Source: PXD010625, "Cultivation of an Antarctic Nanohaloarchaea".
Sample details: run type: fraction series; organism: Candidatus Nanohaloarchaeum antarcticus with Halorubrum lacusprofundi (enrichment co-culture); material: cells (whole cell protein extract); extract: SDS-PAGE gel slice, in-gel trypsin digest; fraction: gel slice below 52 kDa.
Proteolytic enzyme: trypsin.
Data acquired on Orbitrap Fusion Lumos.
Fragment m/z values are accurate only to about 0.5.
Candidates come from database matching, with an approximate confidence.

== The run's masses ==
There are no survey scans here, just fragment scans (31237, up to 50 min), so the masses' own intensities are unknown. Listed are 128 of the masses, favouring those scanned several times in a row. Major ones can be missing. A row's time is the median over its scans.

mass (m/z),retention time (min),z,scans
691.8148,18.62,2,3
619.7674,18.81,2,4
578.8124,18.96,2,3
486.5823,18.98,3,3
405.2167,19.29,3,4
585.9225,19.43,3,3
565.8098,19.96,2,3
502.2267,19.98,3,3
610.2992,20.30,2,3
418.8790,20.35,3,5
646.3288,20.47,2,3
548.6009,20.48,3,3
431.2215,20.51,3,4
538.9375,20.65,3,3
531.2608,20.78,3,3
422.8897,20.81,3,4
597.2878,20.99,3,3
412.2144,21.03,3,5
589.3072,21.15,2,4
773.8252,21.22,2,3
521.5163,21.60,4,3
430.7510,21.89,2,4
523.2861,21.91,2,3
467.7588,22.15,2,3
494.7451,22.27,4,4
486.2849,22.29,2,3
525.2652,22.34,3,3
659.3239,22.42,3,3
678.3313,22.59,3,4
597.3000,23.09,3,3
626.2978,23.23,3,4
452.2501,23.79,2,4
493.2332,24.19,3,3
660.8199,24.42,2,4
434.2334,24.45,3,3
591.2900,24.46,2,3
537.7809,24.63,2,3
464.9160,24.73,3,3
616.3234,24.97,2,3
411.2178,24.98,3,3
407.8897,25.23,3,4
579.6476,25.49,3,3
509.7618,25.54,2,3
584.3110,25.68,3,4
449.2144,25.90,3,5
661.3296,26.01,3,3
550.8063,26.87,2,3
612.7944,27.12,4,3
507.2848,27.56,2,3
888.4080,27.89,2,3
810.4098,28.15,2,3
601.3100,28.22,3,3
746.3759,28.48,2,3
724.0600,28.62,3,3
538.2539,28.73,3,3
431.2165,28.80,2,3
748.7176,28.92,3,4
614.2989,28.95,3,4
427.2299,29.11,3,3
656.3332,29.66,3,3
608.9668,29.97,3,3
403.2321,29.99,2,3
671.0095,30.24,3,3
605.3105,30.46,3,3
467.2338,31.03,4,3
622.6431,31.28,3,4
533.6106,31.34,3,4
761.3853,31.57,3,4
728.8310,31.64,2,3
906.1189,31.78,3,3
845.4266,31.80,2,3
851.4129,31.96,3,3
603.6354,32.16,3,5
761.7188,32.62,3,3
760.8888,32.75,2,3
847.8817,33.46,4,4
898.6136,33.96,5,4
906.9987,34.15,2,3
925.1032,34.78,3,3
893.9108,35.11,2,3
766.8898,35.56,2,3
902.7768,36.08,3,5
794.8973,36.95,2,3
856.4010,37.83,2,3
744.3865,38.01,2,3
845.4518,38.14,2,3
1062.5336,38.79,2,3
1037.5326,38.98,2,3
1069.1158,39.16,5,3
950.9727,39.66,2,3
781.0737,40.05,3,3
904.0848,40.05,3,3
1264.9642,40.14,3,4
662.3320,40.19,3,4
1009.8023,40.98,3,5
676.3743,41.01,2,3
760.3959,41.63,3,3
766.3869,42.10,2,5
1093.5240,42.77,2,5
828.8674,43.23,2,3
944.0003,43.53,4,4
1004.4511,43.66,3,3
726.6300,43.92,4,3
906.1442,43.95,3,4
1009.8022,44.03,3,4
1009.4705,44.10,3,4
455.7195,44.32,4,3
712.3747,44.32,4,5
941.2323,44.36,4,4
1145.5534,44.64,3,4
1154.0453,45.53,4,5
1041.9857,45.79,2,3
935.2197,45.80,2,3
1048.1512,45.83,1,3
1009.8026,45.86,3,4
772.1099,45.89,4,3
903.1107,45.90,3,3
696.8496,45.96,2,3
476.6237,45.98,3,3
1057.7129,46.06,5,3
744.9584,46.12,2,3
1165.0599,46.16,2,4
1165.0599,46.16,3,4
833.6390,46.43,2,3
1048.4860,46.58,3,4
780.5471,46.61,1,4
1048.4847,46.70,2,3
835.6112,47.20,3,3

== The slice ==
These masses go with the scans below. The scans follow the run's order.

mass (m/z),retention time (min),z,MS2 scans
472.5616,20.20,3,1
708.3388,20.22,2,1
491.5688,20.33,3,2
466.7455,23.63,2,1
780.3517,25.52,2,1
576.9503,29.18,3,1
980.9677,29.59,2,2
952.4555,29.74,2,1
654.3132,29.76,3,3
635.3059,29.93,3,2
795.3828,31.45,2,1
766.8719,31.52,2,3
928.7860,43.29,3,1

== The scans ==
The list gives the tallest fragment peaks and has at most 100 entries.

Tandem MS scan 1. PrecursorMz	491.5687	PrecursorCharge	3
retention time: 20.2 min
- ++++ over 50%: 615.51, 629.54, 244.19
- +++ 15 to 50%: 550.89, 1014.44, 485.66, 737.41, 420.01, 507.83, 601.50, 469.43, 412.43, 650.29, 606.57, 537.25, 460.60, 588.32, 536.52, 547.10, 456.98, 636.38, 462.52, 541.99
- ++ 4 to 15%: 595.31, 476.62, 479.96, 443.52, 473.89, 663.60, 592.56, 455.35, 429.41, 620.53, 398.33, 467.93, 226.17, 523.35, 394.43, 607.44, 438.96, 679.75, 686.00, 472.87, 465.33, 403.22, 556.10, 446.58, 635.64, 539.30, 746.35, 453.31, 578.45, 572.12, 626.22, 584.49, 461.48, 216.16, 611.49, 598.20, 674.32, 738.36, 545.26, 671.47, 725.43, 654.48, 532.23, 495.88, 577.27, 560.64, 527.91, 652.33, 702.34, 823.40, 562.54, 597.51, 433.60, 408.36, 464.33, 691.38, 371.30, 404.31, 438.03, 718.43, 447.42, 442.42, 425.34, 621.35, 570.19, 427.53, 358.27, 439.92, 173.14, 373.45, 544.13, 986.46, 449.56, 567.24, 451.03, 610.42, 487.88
Hits: not identified

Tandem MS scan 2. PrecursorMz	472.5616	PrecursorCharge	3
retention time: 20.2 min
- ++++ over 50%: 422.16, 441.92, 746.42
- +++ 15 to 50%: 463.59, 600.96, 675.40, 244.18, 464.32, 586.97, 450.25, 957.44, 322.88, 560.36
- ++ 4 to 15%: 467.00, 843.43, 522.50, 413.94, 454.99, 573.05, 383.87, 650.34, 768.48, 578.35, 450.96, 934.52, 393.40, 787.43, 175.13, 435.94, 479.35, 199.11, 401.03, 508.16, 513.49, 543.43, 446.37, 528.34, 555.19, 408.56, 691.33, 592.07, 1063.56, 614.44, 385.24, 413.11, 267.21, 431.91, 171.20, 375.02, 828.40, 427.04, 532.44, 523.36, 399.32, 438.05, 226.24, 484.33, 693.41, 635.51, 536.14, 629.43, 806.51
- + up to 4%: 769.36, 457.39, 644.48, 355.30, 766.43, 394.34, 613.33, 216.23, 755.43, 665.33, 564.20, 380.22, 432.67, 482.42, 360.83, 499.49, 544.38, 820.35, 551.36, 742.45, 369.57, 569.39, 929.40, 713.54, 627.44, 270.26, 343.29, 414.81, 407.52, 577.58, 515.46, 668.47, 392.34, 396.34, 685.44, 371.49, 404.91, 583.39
Hits:
  SKHEFHNYEPK (very high, 99%)
Identified fragments: 216.23 -> b2, 244.18 -> y2, 383.87 -> b6^2+, 464.32 -> b4-H2O, 522.50 -> b8^2+, 586.97 -> b9^2+, 600.96 -> y9^2+, 629.43 -> b5, 650.34 -> y5, 766.43 -> b6, 787.43 -> y6, 934.52 -> y7, 1063.56 -> y8

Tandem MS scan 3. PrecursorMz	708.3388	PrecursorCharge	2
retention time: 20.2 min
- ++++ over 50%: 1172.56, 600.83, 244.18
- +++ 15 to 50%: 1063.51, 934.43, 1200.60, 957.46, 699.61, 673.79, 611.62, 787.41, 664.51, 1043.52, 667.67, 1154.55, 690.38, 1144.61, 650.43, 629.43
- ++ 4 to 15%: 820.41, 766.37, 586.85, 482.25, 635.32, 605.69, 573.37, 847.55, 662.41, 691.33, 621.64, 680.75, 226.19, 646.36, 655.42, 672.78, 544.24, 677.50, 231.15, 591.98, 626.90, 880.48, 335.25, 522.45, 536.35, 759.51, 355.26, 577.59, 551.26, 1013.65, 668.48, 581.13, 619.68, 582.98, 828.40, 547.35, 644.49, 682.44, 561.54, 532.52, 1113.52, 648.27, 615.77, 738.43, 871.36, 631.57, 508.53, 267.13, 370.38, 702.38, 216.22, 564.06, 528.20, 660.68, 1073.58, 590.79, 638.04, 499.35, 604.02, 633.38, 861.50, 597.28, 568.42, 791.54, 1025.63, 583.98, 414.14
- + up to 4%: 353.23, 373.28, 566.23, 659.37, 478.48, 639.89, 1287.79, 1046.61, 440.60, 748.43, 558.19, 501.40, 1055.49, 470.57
The same neutral mass as scan 2, in a different charge state and at about the same time. Recurring here: scan 2's b6, b9^2+, y2, y5, y6, y7, y8 and y9^2+.
Hits:
  SKHEFHNYEPK (very high, 99%)
Identified fragments: 216.22 -> b2, 226.19 -> y2-H2O, 244.18 -> y2, 335.25 -> b3-H2O, 353.23 -> b3, 355.26 -> y3-H2O, 373.28 -> y3, 482.25 -> b4, 536.35 -> y4, 586.85 -> b9^2+, 600.83 -> y9^2+, 629.43 -> b5, 633.38 -> y5-NH3, 635.32 -> b10^2+, 650.43 -> y5, 699.61 -> parent-H2O^2+, 738.43 -> a6, 748.43 -> b6-H2O, 766.37 -> b6, 787.41 -> y6, 880.48 -> b7, 934.43 -> y7, 1043.52 -> b8, 1063.51 -> y8, 1154.55 -> b9-H2O, 1172.56 -> b9, 1200.60 -> y9

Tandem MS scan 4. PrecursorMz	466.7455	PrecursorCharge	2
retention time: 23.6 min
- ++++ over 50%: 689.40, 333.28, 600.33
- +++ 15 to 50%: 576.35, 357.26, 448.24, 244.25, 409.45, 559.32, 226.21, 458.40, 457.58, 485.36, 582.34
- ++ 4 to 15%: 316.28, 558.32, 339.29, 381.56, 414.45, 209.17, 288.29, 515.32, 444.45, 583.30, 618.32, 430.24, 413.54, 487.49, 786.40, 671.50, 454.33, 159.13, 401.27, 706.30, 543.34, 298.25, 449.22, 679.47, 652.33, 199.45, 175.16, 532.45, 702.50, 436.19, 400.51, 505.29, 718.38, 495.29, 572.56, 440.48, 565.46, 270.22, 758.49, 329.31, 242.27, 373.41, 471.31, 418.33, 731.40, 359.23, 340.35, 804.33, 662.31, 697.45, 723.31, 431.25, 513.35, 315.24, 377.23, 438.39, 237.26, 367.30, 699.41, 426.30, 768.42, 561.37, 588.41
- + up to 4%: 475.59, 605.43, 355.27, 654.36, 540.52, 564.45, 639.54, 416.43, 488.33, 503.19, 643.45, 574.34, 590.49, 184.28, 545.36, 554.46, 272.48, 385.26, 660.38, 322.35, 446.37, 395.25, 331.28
Hits:
  DKIQDWK (high, 95%)
Identified fragments: 159.13 -> immonium W, 226.21 -> b2-H2O, 244.25 -> b2, 315.24 -> y2-H2O, 316.28 -> y2-NH3, 329.31 -> a3, 333.28 -> y2, 339.29 -> b3-H2O, 357.26 -> b3, 409.45 -> y6^2+, 430.24 -> y3-H2O, 448.24 -> y3, 449.22 -> y3 13C, 485.36 -> b4, 558.32 -> y4-H2O, 559.32 -> y4-NH3, 576.35 -> y4, 582.34 -> b5-H2O, 600.33 -> b5, 689.40 -> y5, 768.42 -> b6-H2O, 786.40 -> b6

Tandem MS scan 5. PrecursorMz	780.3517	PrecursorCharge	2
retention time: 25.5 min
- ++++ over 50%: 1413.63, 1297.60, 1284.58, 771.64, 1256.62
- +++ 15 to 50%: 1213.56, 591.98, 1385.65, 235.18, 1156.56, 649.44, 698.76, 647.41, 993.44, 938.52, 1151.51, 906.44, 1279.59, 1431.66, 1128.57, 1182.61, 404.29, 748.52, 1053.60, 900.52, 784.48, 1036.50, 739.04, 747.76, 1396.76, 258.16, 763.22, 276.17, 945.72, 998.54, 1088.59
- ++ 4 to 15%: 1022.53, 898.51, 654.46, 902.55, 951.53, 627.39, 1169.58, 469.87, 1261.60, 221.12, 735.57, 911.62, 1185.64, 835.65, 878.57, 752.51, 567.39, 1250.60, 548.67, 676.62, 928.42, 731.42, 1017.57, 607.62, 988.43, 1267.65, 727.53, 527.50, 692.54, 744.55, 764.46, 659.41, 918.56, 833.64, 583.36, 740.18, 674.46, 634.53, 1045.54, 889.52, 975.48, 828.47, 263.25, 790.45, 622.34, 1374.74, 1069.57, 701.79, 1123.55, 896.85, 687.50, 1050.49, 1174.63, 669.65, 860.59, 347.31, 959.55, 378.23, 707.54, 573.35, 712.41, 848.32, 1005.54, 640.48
Hits:
  YVDEDRQSYGAEK (very high, 99%)
Identified fragments: 235.18 -> a2, 258.16 -> y2-H2O, 263.25 -> b2, 276.17 -> y2, 347.31 -> y3, 378.23 -> b3, 404.29 -> y4, 469.87 -> y8^2+, 527.50 -> y9^2+, 567.39 -> y5, 591.98 -> y10^2+, 622.34 -> b5, 649.44 -> y11^2+, 654.46 -> y6, 698.76 -> y12^2+, 771.64 -> parent-H2O^2+, 906.44 -> b7, 938.52 -> y8, 975.48 -> b8-H2O, 993.44 -> b8, 1036.50 -> y9-NH3, 1053.60 -> y9, 1156.56 -> b9, 1182.61 -> y10, 1213.56 -> b10, 1279.59 -> y11-H2O, 1284.58 -> b11, 1297.60 -> y11, 1396.76 -> y12, 1413.63 -> b12

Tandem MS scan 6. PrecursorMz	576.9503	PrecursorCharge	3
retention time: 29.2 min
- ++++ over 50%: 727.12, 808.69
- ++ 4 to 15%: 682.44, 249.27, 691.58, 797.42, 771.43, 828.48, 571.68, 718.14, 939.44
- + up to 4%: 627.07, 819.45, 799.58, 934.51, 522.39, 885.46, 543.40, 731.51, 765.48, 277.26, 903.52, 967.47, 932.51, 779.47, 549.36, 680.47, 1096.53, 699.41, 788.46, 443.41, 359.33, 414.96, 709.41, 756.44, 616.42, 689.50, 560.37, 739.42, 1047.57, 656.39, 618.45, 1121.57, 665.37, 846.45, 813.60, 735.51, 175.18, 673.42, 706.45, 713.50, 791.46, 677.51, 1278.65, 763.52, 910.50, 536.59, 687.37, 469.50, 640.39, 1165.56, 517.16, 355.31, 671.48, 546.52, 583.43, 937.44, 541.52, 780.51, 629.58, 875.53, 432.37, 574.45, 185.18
Hits:
  LYAEREGIDC(+57.02)YALR (very high, 99%)
Identified fragments: 249.27 -> a2, 277.26 -> b2, 522.39 -> y4, 627.07 -> y10^2+, 682.44 -> y5, 691.58 -> y11^2+, 727.12 -> y12^2+, 779.47 -> y6-H2O, 780.51 -> y6-H2O 13C, 797.42 -> y6, 799.58 -> y13-H2O^2+, 808.69 -> y13^2+, 819.45 -> b7, 932.51 -> b8, 967.47 -> y8

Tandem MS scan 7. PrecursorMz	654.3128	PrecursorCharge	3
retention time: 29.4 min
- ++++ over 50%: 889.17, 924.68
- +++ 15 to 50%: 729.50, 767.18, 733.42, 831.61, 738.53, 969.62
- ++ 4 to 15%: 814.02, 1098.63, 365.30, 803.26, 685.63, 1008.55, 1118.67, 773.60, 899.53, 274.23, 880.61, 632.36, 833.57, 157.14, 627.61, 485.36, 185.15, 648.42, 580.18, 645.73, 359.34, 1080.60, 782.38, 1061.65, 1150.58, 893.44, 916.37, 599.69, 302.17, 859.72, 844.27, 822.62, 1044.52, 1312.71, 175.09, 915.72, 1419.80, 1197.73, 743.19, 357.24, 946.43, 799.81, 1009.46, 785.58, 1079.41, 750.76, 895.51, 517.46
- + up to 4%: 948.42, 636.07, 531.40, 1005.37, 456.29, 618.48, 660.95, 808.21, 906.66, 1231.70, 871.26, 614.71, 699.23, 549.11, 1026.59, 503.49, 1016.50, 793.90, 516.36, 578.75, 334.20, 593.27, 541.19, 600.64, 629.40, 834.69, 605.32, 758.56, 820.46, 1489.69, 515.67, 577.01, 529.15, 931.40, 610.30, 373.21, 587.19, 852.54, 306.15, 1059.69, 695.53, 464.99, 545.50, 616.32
Hits:
  LAD(+57.02)EYDVEHVTTGDALR (low, 60%)
  LADE(+57.02)YDVEHVTTGDALR (very low, 5%)
  LADEYD(+57.02)VEHVTTGDALR (very low, 5%)
  another sequence or form (very low, 30%)
Identified fragments (best match): 175.09 -> y1, 185.15 -> b2, 357.24 -> b3, 359.34 -> y3, 456.29 -> y4-H2O, 485.36 -> y9^2+, 531.40 -> y5, 632.36 -> y6, 729.50 -> y13-H2O^2+, 733.42 -> y7, 738.53 -> y13^2+, 803.26 -> y14^2+, 889.17 -> y15^2+, 924.68 -> y16^2+, 969.62 -> y9, 1080.60 -> y10-H2O, 1098.63 -> y10, 1197.73 -> y11, 1312.71 -> y12

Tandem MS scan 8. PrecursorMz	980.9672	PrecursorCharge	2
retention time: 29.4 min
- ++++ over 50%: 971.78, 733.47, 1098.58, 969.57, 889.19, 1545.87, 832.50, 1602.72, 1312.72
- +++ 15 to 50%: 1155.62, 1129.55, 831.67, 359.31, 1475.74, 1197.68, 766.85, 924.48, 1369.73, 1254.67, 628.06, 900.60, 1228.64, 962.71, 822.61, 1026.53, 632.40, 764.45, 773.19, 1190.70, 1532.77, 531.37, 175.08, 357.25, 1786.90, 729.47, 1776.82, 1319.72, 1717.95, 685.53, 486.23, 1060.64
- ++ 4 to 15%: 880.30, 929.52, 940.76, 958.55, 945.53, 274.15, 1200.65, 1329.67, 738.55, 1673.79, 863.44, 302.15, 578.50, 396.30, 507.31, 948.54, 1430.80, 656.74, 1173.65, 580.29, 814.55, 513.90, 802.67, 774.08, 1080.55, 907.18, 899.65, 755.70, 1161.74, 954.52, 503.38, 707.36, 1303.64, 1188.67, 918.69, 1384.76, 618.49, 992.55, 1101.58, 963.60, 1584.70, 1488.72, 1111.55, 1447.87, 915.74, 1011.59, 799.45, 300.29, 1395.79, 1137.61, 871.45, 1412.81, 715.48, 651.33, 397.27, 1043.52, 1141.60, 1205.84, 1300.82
Hits:
  LAD(+57.02)EYDVEHVTTGDALR (low, 50%)
  LADE(+57.02)YDVEHVTTGDALR (very low, 20%)
  another sequence or form (very low, 30%)
Identified fragments (best match): 175.08 -> y1, 357.25 -> b3, 359.31 -> y3, 486.23 -> b4, 531.37 -> y5, 632.40 -> y6, 715.48 -> y7-H2O, 733.47 -> y7, 738.55 -> y13^2+, 764.45 -> b6, 832.50 -> y8, 863.44 -> b7, 889.19 -> y15^2+, 924.48 -> y16^2+, 969.57 -> y9, 971.78 -> parent-H2O^2+, 992.55 -> b8, 1098.58 -> y10, 1101.58 -> a9, 1111.55 -> b9-H2O, 1129.55 -> b9, 1197.68 -> y11, 1200.65 -> a10, 1228.64 -> b10, 1312.72 -> y12, 1329.67 -> b11, 1412.81 -> b12-H2O, 1430.80 -> b12, 1475.74 -> y13, 1584.70 -> b14-H2O, 1602.72 -> b14, 1673.79 -> b15, 1776.82 -> y15, 1786.90 -> b16

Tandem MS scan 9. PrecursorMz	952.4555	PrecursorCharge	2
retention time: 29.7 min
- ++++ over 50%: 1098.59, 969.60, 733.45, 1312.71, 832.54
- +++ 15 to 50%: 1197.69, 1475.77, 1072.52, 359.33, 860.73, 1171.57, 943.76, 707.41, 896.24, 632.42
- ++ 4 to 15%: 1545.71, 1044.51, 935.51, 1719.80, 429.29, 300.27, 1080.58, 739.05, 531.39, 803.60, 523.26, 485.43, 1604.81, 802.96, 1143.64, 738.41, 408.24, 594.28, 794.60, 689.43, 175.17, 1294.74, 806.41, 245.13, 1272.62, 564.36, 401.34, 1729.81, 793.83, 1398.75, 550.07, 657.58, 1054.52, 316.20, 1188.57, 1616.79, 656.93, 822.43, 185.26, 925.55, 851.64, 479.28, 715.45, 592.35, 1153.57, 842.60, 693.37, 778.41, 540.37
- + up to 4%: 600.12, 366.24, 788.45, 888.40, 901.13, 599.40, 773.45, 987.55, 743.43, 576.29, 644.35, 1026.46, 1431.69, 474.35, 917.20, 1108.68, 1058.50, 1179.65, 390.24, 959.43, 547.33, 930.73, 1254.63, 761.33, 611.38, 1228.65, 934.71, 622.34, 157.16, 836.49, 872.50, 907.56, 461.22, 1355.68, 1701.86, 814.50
Hits:
  LADEYDVEHVTTGDALR (very high, 99%)
Identified fragments: 175.17 -> y1, 185.26 -> b2, 300.27 -> b3, 359.33 -> y3, 401.34 -> a4, 429.29 -> b4, 474.35 -> y4, 485.43 -> y9^2+, 531.39 -> y5, 564.36 -> a5, 592.35 -> b5, 599.40 -> y11^2+, 632.42 -> y6, 656.93 -> y12^2+, 689.43 -> b6-H2O, 707.41 -> b6, 715.45 -> y7-H2O, 733.45 -> y7, 738.41 -> y13^2+, 778.41 -> a7, 788.45 -> b7-H2O, 802.96 -> y14^2+, 806.41 -> b7, 814.50 -> y8-H2O, 832.54 -> y8, 860.73 -> y15^2+, 896.24 -> y16^2+, 935.51 -> b8, 943.76 -> parent-H2O^2+, 969.60 -> y9, 1044.51 -> a9, 1054.52 -> b9-H2O, 1072.52 -> b9, 1080.58 -> y10-H2O, 1098.59 -> y10, 1143.64 -> a10, 1153.57 -> b10-H2O, 1171.57 -> b10, 1179.65 -> y11-H2O, 1197.69 -> y11, 1254.63 -> b11-H2O, 1272.62 -> b11, 1294.74 -> y12-H2O, 1312.71 -> y12, 1355.68 -> b12-H2O, 1475.77 -> y13, 1545.71 -> b14, 1604.81 -> y14, 1616.79 -> b15, 1719.80 -> y15, 1729.81 -> b16

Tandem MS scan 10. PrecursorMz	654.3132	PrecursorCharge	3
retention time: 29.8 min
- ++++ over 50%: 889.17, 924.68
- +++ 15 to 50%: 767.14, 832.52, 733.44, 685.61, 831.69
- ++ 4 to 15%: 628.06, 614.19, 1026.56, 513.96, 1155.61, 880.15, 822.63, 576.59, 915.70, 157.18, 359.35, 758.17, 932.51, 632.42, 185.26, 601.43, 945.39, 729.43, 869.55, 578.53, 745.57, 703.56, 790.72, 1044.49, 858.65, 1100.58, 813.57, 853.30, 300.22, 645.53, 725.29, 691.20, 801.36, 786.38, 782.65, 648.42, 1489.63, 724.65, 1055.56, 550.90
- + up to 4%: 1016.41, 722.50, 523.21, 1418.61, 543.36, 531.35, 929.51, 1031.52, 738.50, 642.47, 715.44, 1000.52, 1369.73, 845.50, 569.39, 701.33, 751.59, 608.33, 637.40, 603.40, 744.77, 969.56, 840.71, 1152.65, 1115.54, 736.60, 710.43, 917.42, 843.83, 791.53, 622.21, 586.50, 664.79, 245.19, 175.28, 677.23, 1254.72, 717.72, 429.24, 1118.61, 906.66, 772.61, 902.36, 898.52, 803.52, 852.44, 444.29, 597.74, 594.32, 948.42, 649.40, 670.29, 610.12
Compared with scan 9, the neutral mass is about 57.02 Da heavier. Shared peaks include that scan's b3, b4, y1, y3, y5, y6, y7 and y8. Moved by the same mass, divided by the ion's charge: that scan's y9 to 1026.56, y9^2+ to 513.96, y10 to 1155.61, y11 to 1254.72, y11^2+ to 628.06.
Hits:
  LADEYDVEH(+57.02)VTTGDALR (moderate, 75%)
  another sequence or form (very low, 25%)
Identified fragments: 157.18 -> a2 or y1-H2O, 175.28 -> y1, 185.26 -> b2, 300.22 -> b3, 359.35 -> y3, 429.24 -> b4, 513.96 -> y9^2+, 531.35 -> y5, 578.53 -> y10^2+, 628.06 -> y11^2+, 632.42 -> y6, 685.61 -> y12^2+, 715.44 -> y7-H2O, 733.44 -> y7, 767.14 -> y13^2+, 822.63 -> y14-H2O^2+, 831.69 -> y14^2+, 832.52 -> y8, 880.15 -> y15-H2O^2+, 889.17 -> y15^2+, 915.70 -> y16-H2O^2+, 917.42 -> b8-H2O, 924.68 -> y16^2+, 1026.56 -> y9, 1155.61 -> y10, 1254.72 -> y11, 1369.73 -> y12

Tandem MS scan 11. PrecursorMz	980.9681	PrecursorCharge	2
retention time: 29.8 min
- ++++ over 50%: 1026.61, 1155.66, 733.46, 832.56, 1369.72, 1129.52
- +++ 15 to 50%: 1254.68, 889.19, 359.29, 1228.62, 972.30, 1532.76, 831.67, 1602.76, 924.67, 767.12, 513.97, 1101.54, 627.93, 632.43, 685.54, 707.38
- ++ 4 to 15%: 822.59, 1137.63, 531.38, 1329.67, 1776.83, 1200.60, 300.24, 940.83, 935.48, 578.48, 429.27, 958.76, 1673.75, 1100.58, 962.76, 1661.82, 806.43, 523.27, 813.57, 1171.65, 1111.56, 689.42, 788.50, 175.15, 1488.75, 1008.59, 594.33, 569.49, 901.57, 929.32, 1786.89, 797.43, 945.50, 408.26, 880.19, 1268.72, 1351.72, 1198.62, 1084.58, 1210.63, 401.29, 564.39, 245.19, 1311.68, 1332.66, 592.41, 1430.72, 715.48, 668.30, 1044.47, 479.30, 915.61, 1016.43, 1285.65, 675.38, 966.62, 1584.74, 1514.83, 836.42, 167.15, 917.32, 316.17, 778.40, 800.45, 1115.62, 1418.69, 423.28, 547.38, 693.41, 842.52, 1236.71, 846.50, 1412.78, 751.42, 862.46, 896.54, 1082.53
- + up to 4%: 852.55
Relative to scan 9, this peptide measures about 57.03 Da heavier. Shared peaks include scan 9's b7, b8, y1, y3, y5, y6, y7 and y8. Shifted by that mass: that scan's b9 to 1129.52, b10 to 1228.62, b11 to 1329.67, b14 to 1602.76, b15 to 1673.75.
Hits:
  LADEYDVEH(+57.02)VTTGDALR (high, 90%)
Identified fragments: 167.15 -> b2-H2O, 175.15 -> y1, 300.24 -> b3, 359.29 -> y3, 401.29 -> a4, 429.27 -> b4, 513.97 -> y9^2+, 531.38 -> y5, 564.39 -> a5, 578.48 -> y10^2+, 592.41 -> b5, 627.93 -> y11^2+, 632.43 -> y6, 685.54 -> y12^2+, 689.42 -> b6-H2O, 707.38 -> b6, 715.48 -> y7-H2O, 733.46 -> y7, 767.12 -> y13^2+, 778.40 -> a7, 788.50 -> b7-H2O, 806.43 -> b7, 822.59 -> y14-H2O^2+, 831.67 -> y14^2+, 832.56 -> y8, 889.19 -> y15^2+, 924.67 -> y16^2+, 935.48 -> b8, 972.30 -> parent-H2O^2+, 1008.59 -> y9-H2O, 1026.61 -> y9, 1101.54 -> a9, 1111.56 -> b9-H2O, 1129.52 -> b9, 1137.63 -> y10-H2O, 1155.66 -> y10, 1200.60 -> a10, 1210.63 -> b10-H2O, 1228.62 -> b10, 1236.71 -> y11-H2O, 1254.68 -> y11, 1311.68 -> b11-H2O, 1329.67 -> b11, 1351.72 -> y12-H2O, 1369.72 -> y12, 1412.78 -> b12-H2O, 1430.72 -> b12, 1514.83 -> y13-H2O, 1532.76 -> y13, 1584.74 -> b14-H2O, 1602.76 -> b14, 1661.82 -> y14, 1673.75 -> b15, 1776.83 -> y15, 1786.89 -> b16

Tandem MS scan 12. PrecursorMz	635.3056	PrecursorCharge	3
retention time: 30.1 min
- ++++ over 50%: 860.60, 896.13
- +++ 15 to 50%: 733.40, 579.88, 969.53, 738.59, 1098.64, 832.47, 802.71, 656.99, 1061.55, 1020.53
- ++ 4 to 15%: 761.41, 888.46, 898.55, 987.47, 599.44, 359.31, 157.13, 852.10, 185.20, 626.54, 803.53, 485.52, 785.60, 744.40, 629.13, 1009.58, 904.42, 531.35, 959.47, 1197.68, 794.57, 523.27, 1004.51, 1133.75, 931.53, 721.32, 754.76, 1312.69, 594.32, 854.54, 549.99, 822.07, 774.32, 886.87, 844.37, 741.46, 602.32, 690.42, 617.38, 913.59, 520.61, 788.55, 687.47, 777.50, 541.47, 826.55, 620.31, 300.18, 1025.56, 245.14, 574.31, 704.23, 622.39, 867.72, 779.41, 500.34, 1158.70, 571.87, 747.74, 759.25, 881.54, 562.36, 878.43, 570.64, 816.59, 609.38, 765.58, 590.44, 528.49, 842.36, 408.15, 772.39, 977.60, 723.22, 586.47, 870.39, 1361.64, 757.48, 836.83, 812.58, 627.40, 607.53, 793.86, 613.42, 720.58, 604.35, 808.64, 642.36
The same neutral mass as scan 9, in a different charge state and at about the same time. Shared peaks include that scan's y10, y11, y11^2+, y12, y12^2+, y13^2+, y15^2+ and y16^2+.
Hits:
  LADEYDVEHVTTGDALR (very high, 99%)
Identified fragments: 157.13 -> a2 or y1-H2O, 185.20 -> b2, 300.18 -> b3, 359.31 -> y3, 485.52 -> y9^2+, 531.35 -> y5, 549.99 -> y10^2+, 586.47 -> b10^2+, 599.44 -> y11^2+, 656.99 -> y12^2+, 687.47 -> b12^2+, 733.40 -> y7, 738.59 -> y13^2+, 832.47 -> y8, 860.60 -> y15^2+, 896.13 -> y16^2+, 969.53 -> y9, 1098.64 -> y10, 1197.68 -> y11, 1312.69 -> y12

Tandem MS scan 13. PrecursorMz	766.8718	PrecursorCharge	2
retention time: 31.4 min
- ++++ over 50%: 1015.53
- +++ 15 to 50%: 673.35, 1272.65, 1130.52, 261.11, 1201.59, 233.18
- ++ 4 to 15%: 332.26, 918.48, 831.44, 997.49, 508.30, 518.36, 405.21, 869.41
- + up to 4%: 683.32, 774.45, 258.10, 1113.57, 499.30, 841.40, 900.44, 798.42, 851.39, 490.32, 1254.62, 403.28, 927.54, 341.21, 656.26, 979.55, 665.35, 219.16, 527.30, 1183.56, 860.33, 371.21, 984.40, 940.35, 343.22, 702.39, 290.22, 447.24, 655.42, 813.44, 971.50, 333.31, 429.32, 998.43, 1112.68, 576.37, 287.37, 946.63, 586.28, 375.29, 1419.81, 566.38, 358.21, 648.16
Hits:
  LFAADPSGTPNEWK (very high, 99%)
Identified fragments: 233.18 -> a2, 261.11 -> b2, 332.26 -> b3, 490.32 -> a5, 499.30 -> y9-H2O^2+, 508.30 -> y9^2+, 518.36 -> b5, 673.35 -> y5, 702.39 -> b7, 774.45 -> y6, 831.44 -> y7, 900.44 -> y8-H2O, 918.48 -> y8, 997.49 -> y9-H2O, 1015.53 -> y9, 1113.57 -> y10-NH3, 1130.52 -> y10, 1201.59 -> y11, 1254.62 -> y12-H2O, 1272.65 -> y12

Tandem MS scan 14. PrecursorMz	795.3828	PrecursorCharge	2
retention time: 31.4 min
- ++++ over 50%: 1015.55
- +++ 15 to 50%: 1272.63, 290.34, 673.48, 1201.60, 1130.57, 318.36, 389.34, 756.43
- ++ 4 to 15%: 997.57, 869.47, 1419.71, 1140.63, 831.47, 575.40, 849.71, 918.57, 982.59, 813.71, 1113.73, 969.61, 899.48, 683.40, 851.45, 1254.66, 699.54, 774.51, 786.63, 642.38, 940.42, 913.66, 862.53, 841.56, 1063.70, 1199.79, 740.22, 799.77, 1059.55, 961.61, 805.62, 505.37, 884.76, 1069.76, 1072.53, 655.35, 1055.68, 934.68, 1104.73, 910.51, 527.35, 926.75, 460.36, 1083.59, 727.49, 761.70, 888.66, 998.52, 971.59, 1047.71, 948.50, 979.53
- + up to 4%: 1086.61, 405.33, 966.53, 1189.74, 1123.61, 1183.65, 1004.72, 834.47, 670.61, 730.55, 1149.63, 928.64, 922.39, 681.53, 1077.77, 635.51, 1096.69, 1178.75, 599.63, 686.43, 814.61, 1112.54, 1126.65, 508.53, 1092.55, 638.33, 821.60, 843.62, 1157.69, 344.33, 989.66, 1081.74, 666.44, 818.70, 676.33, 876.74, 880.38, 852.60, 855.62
Relative to scan 13, the neutral mass is about 57.02 Da heavier. The peaks in common include scan 13's y5, y6, y7, y8, y9, y10, y11 and y12. Moved by the same mass: scan 13's b2 to 318.36, b3 to 389.34, b5 to 575.40.
Hits:
  (+57.02)-LFAADPSGTPNEWK (high, 85%)
  another sequence or form (very low, 15%)
Identified fragments: 290.34 -> a2, 318.36 -> b2, 389.34 -> b3, 460.36 -> b4, 575.40 -> b5, 673.48 -> y5, 756.43 -> y6-H2O, 774.51 -> y6, 831.47 -> y7, 899.48 -> b9-H2O, 918.57 -> y8, 997.57 -> y9-H2O, 1015.55 -> y9, 1112.54 -> y10-H2O, 1130.57 -> y10, 1183.65 -> y11-H2O, 1201.60 -> y11, 1254.66 -> y12-H2O, 1272.63 -> y12, 1419.71 -> y13

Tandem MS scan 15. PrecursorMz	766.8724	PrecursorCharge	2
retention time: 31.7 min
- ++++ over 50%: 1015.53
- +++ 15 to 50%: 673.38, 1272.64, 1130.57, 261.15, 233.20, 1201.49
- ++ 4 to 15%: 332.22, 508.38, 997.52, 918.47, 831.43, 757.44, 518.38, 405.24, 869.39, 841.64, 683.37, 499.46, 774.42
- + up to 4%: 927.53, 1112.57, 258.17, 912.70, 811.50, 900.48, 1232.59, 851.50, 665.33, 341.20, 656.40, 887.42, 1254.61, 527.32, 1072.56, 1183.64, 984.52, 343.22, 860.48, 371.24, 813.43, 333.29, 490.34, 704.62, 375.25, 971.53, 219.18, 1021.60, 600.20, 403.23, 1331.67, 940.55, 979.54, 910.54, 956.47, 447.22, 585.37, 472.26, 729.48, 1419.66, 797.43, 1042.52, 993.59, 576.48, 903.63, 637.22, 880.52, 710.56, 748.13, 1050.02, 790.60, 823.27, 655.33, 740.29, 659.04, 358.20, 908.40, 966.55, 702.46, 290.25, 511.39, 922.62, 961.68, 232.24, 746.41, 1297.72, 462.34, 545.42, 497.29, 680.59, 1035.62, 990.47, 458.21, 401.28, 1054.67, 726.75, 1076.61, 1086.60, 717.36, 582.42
The same precursor as scan 13 and at about the same time. Recurring here: scan 13's y6, y7, y8, y9, y9^2+, y10, y11 and y12.
Hits:
  LFAADPSGTPNEWK (very high, 99%)
Identified fragments: 233.20 -> a2, 261.15 -> b2, 332.22 -> b3, 490.34 -> a5, 508.38 -> y9^2+, 518.38 -> b5, 656.40 -> y5-NH3, 673.38 -> y5, 757.44 -> y6-NH3, 774.42 -> y6, 813.43 -> y7-H2O, 831.43 -> y7, 860.48 -> b9, 900.48 -> y8-H2O, 918.47 -> y8, 997.52 -> y9-H2O, 1015.53 -> y9, 1112.57 -> y10-H2O, 1130.57 -> y10, 1201.49 -> y11, 1254.61 -> y12-H2O, 1272.64 -> y12

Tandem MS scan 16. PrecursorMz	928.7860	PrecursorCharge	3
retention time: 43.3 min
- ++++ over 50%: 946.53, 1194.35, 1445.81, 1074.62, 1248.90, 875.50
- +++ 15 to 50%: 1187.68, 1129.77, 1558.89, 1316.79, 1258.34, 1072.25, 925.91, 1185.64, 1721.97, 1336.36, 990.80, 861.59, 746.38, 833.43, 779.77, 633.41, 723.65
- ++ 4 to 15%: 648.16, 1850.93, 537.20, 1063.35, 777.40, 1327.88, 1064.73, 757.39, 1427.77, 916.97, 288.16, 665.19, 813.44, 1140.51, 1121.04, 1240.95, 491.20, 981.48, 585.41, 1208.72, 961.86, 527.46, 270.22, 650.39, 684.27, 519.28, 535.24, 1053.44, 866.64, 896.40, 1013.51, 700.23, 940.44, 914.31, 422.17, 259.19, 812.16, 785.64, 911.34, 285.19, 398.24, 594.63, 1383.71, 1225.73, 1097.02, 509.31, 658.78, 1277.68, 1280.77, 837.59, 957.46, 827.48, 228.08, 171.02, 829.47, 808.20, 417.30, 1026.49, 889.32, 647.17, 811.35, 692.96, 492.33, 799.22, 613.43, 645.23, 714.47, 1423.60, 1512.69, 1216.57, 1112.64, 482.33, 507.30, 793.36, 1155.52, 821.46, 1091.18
Hits:
  IGVQEDYEEYIEELKAEISEELR (very high, 99%)
Identified fragments: 171.02 -> b2, 270.22 -> b3, 288.16 -> y2, 398.24 -> b4, 417.30 -> y3, 509.31 -> b5-H2O, 527.46 -> b5, 594.63 -> y10^2+, 633.41 -> y5, 658.78 -> y11^2+, 714.47 -> y12-H2O^2+, 723.65 -> y12^2+, 746.38 -> y6, 777.40 -> a7, 779.77 -> y13^2+, 861.59 -> y14^2+, 875.50 -> y7, 916.97 -> y15-H2O^2+, 925.91 -> y15^2+, 946.53 -> y8, 990.80 -> y16^2+, 1072.25 -> y17^2+, 1074.62 -> y9, 1129.77 -> y18^2+, 1187.68 -> y10, 1194.35 -> y19^2+, 1248.90 -> b21^2+, 1258.34 -> y20^2+, 1316.79 -> y11, 1336.36 -> y22^2+, 1427.77 -> y12-H2O, 1445.81 -> y12, 1558.89 -> y13, 1721.97 -> y14, 1850.93 -> y15

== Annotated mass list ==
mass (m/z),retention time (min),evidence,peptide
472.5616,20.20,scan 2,SKHEFHNYEPK
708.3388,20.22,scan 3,SKHEFHNYEPK
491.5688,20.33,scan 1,no label
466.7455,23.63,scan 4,DKIQDWK
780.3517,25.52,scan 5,YVDEDRQSYGAEK
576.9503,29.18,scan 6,LYAEREGIDC(+57.02)YALR
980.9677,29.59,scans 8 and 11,LADEYDVEH(+57.02)VTTGDALR
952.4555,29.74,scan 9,LADEYDVEHVTTGDALR
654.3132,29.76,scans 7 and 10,LADEYDVEH(+57.02)VTTGDALR (uncertain)
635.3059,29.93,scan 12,LADEYDVEHVTTGDALR
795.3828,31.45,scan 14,(+57.02)-LFAADPSGTPNEWK
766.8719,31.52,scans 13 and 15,LFAADPSGTPNEWK
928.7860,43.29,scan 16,IGVQEDYEEYIEELKAEISEELR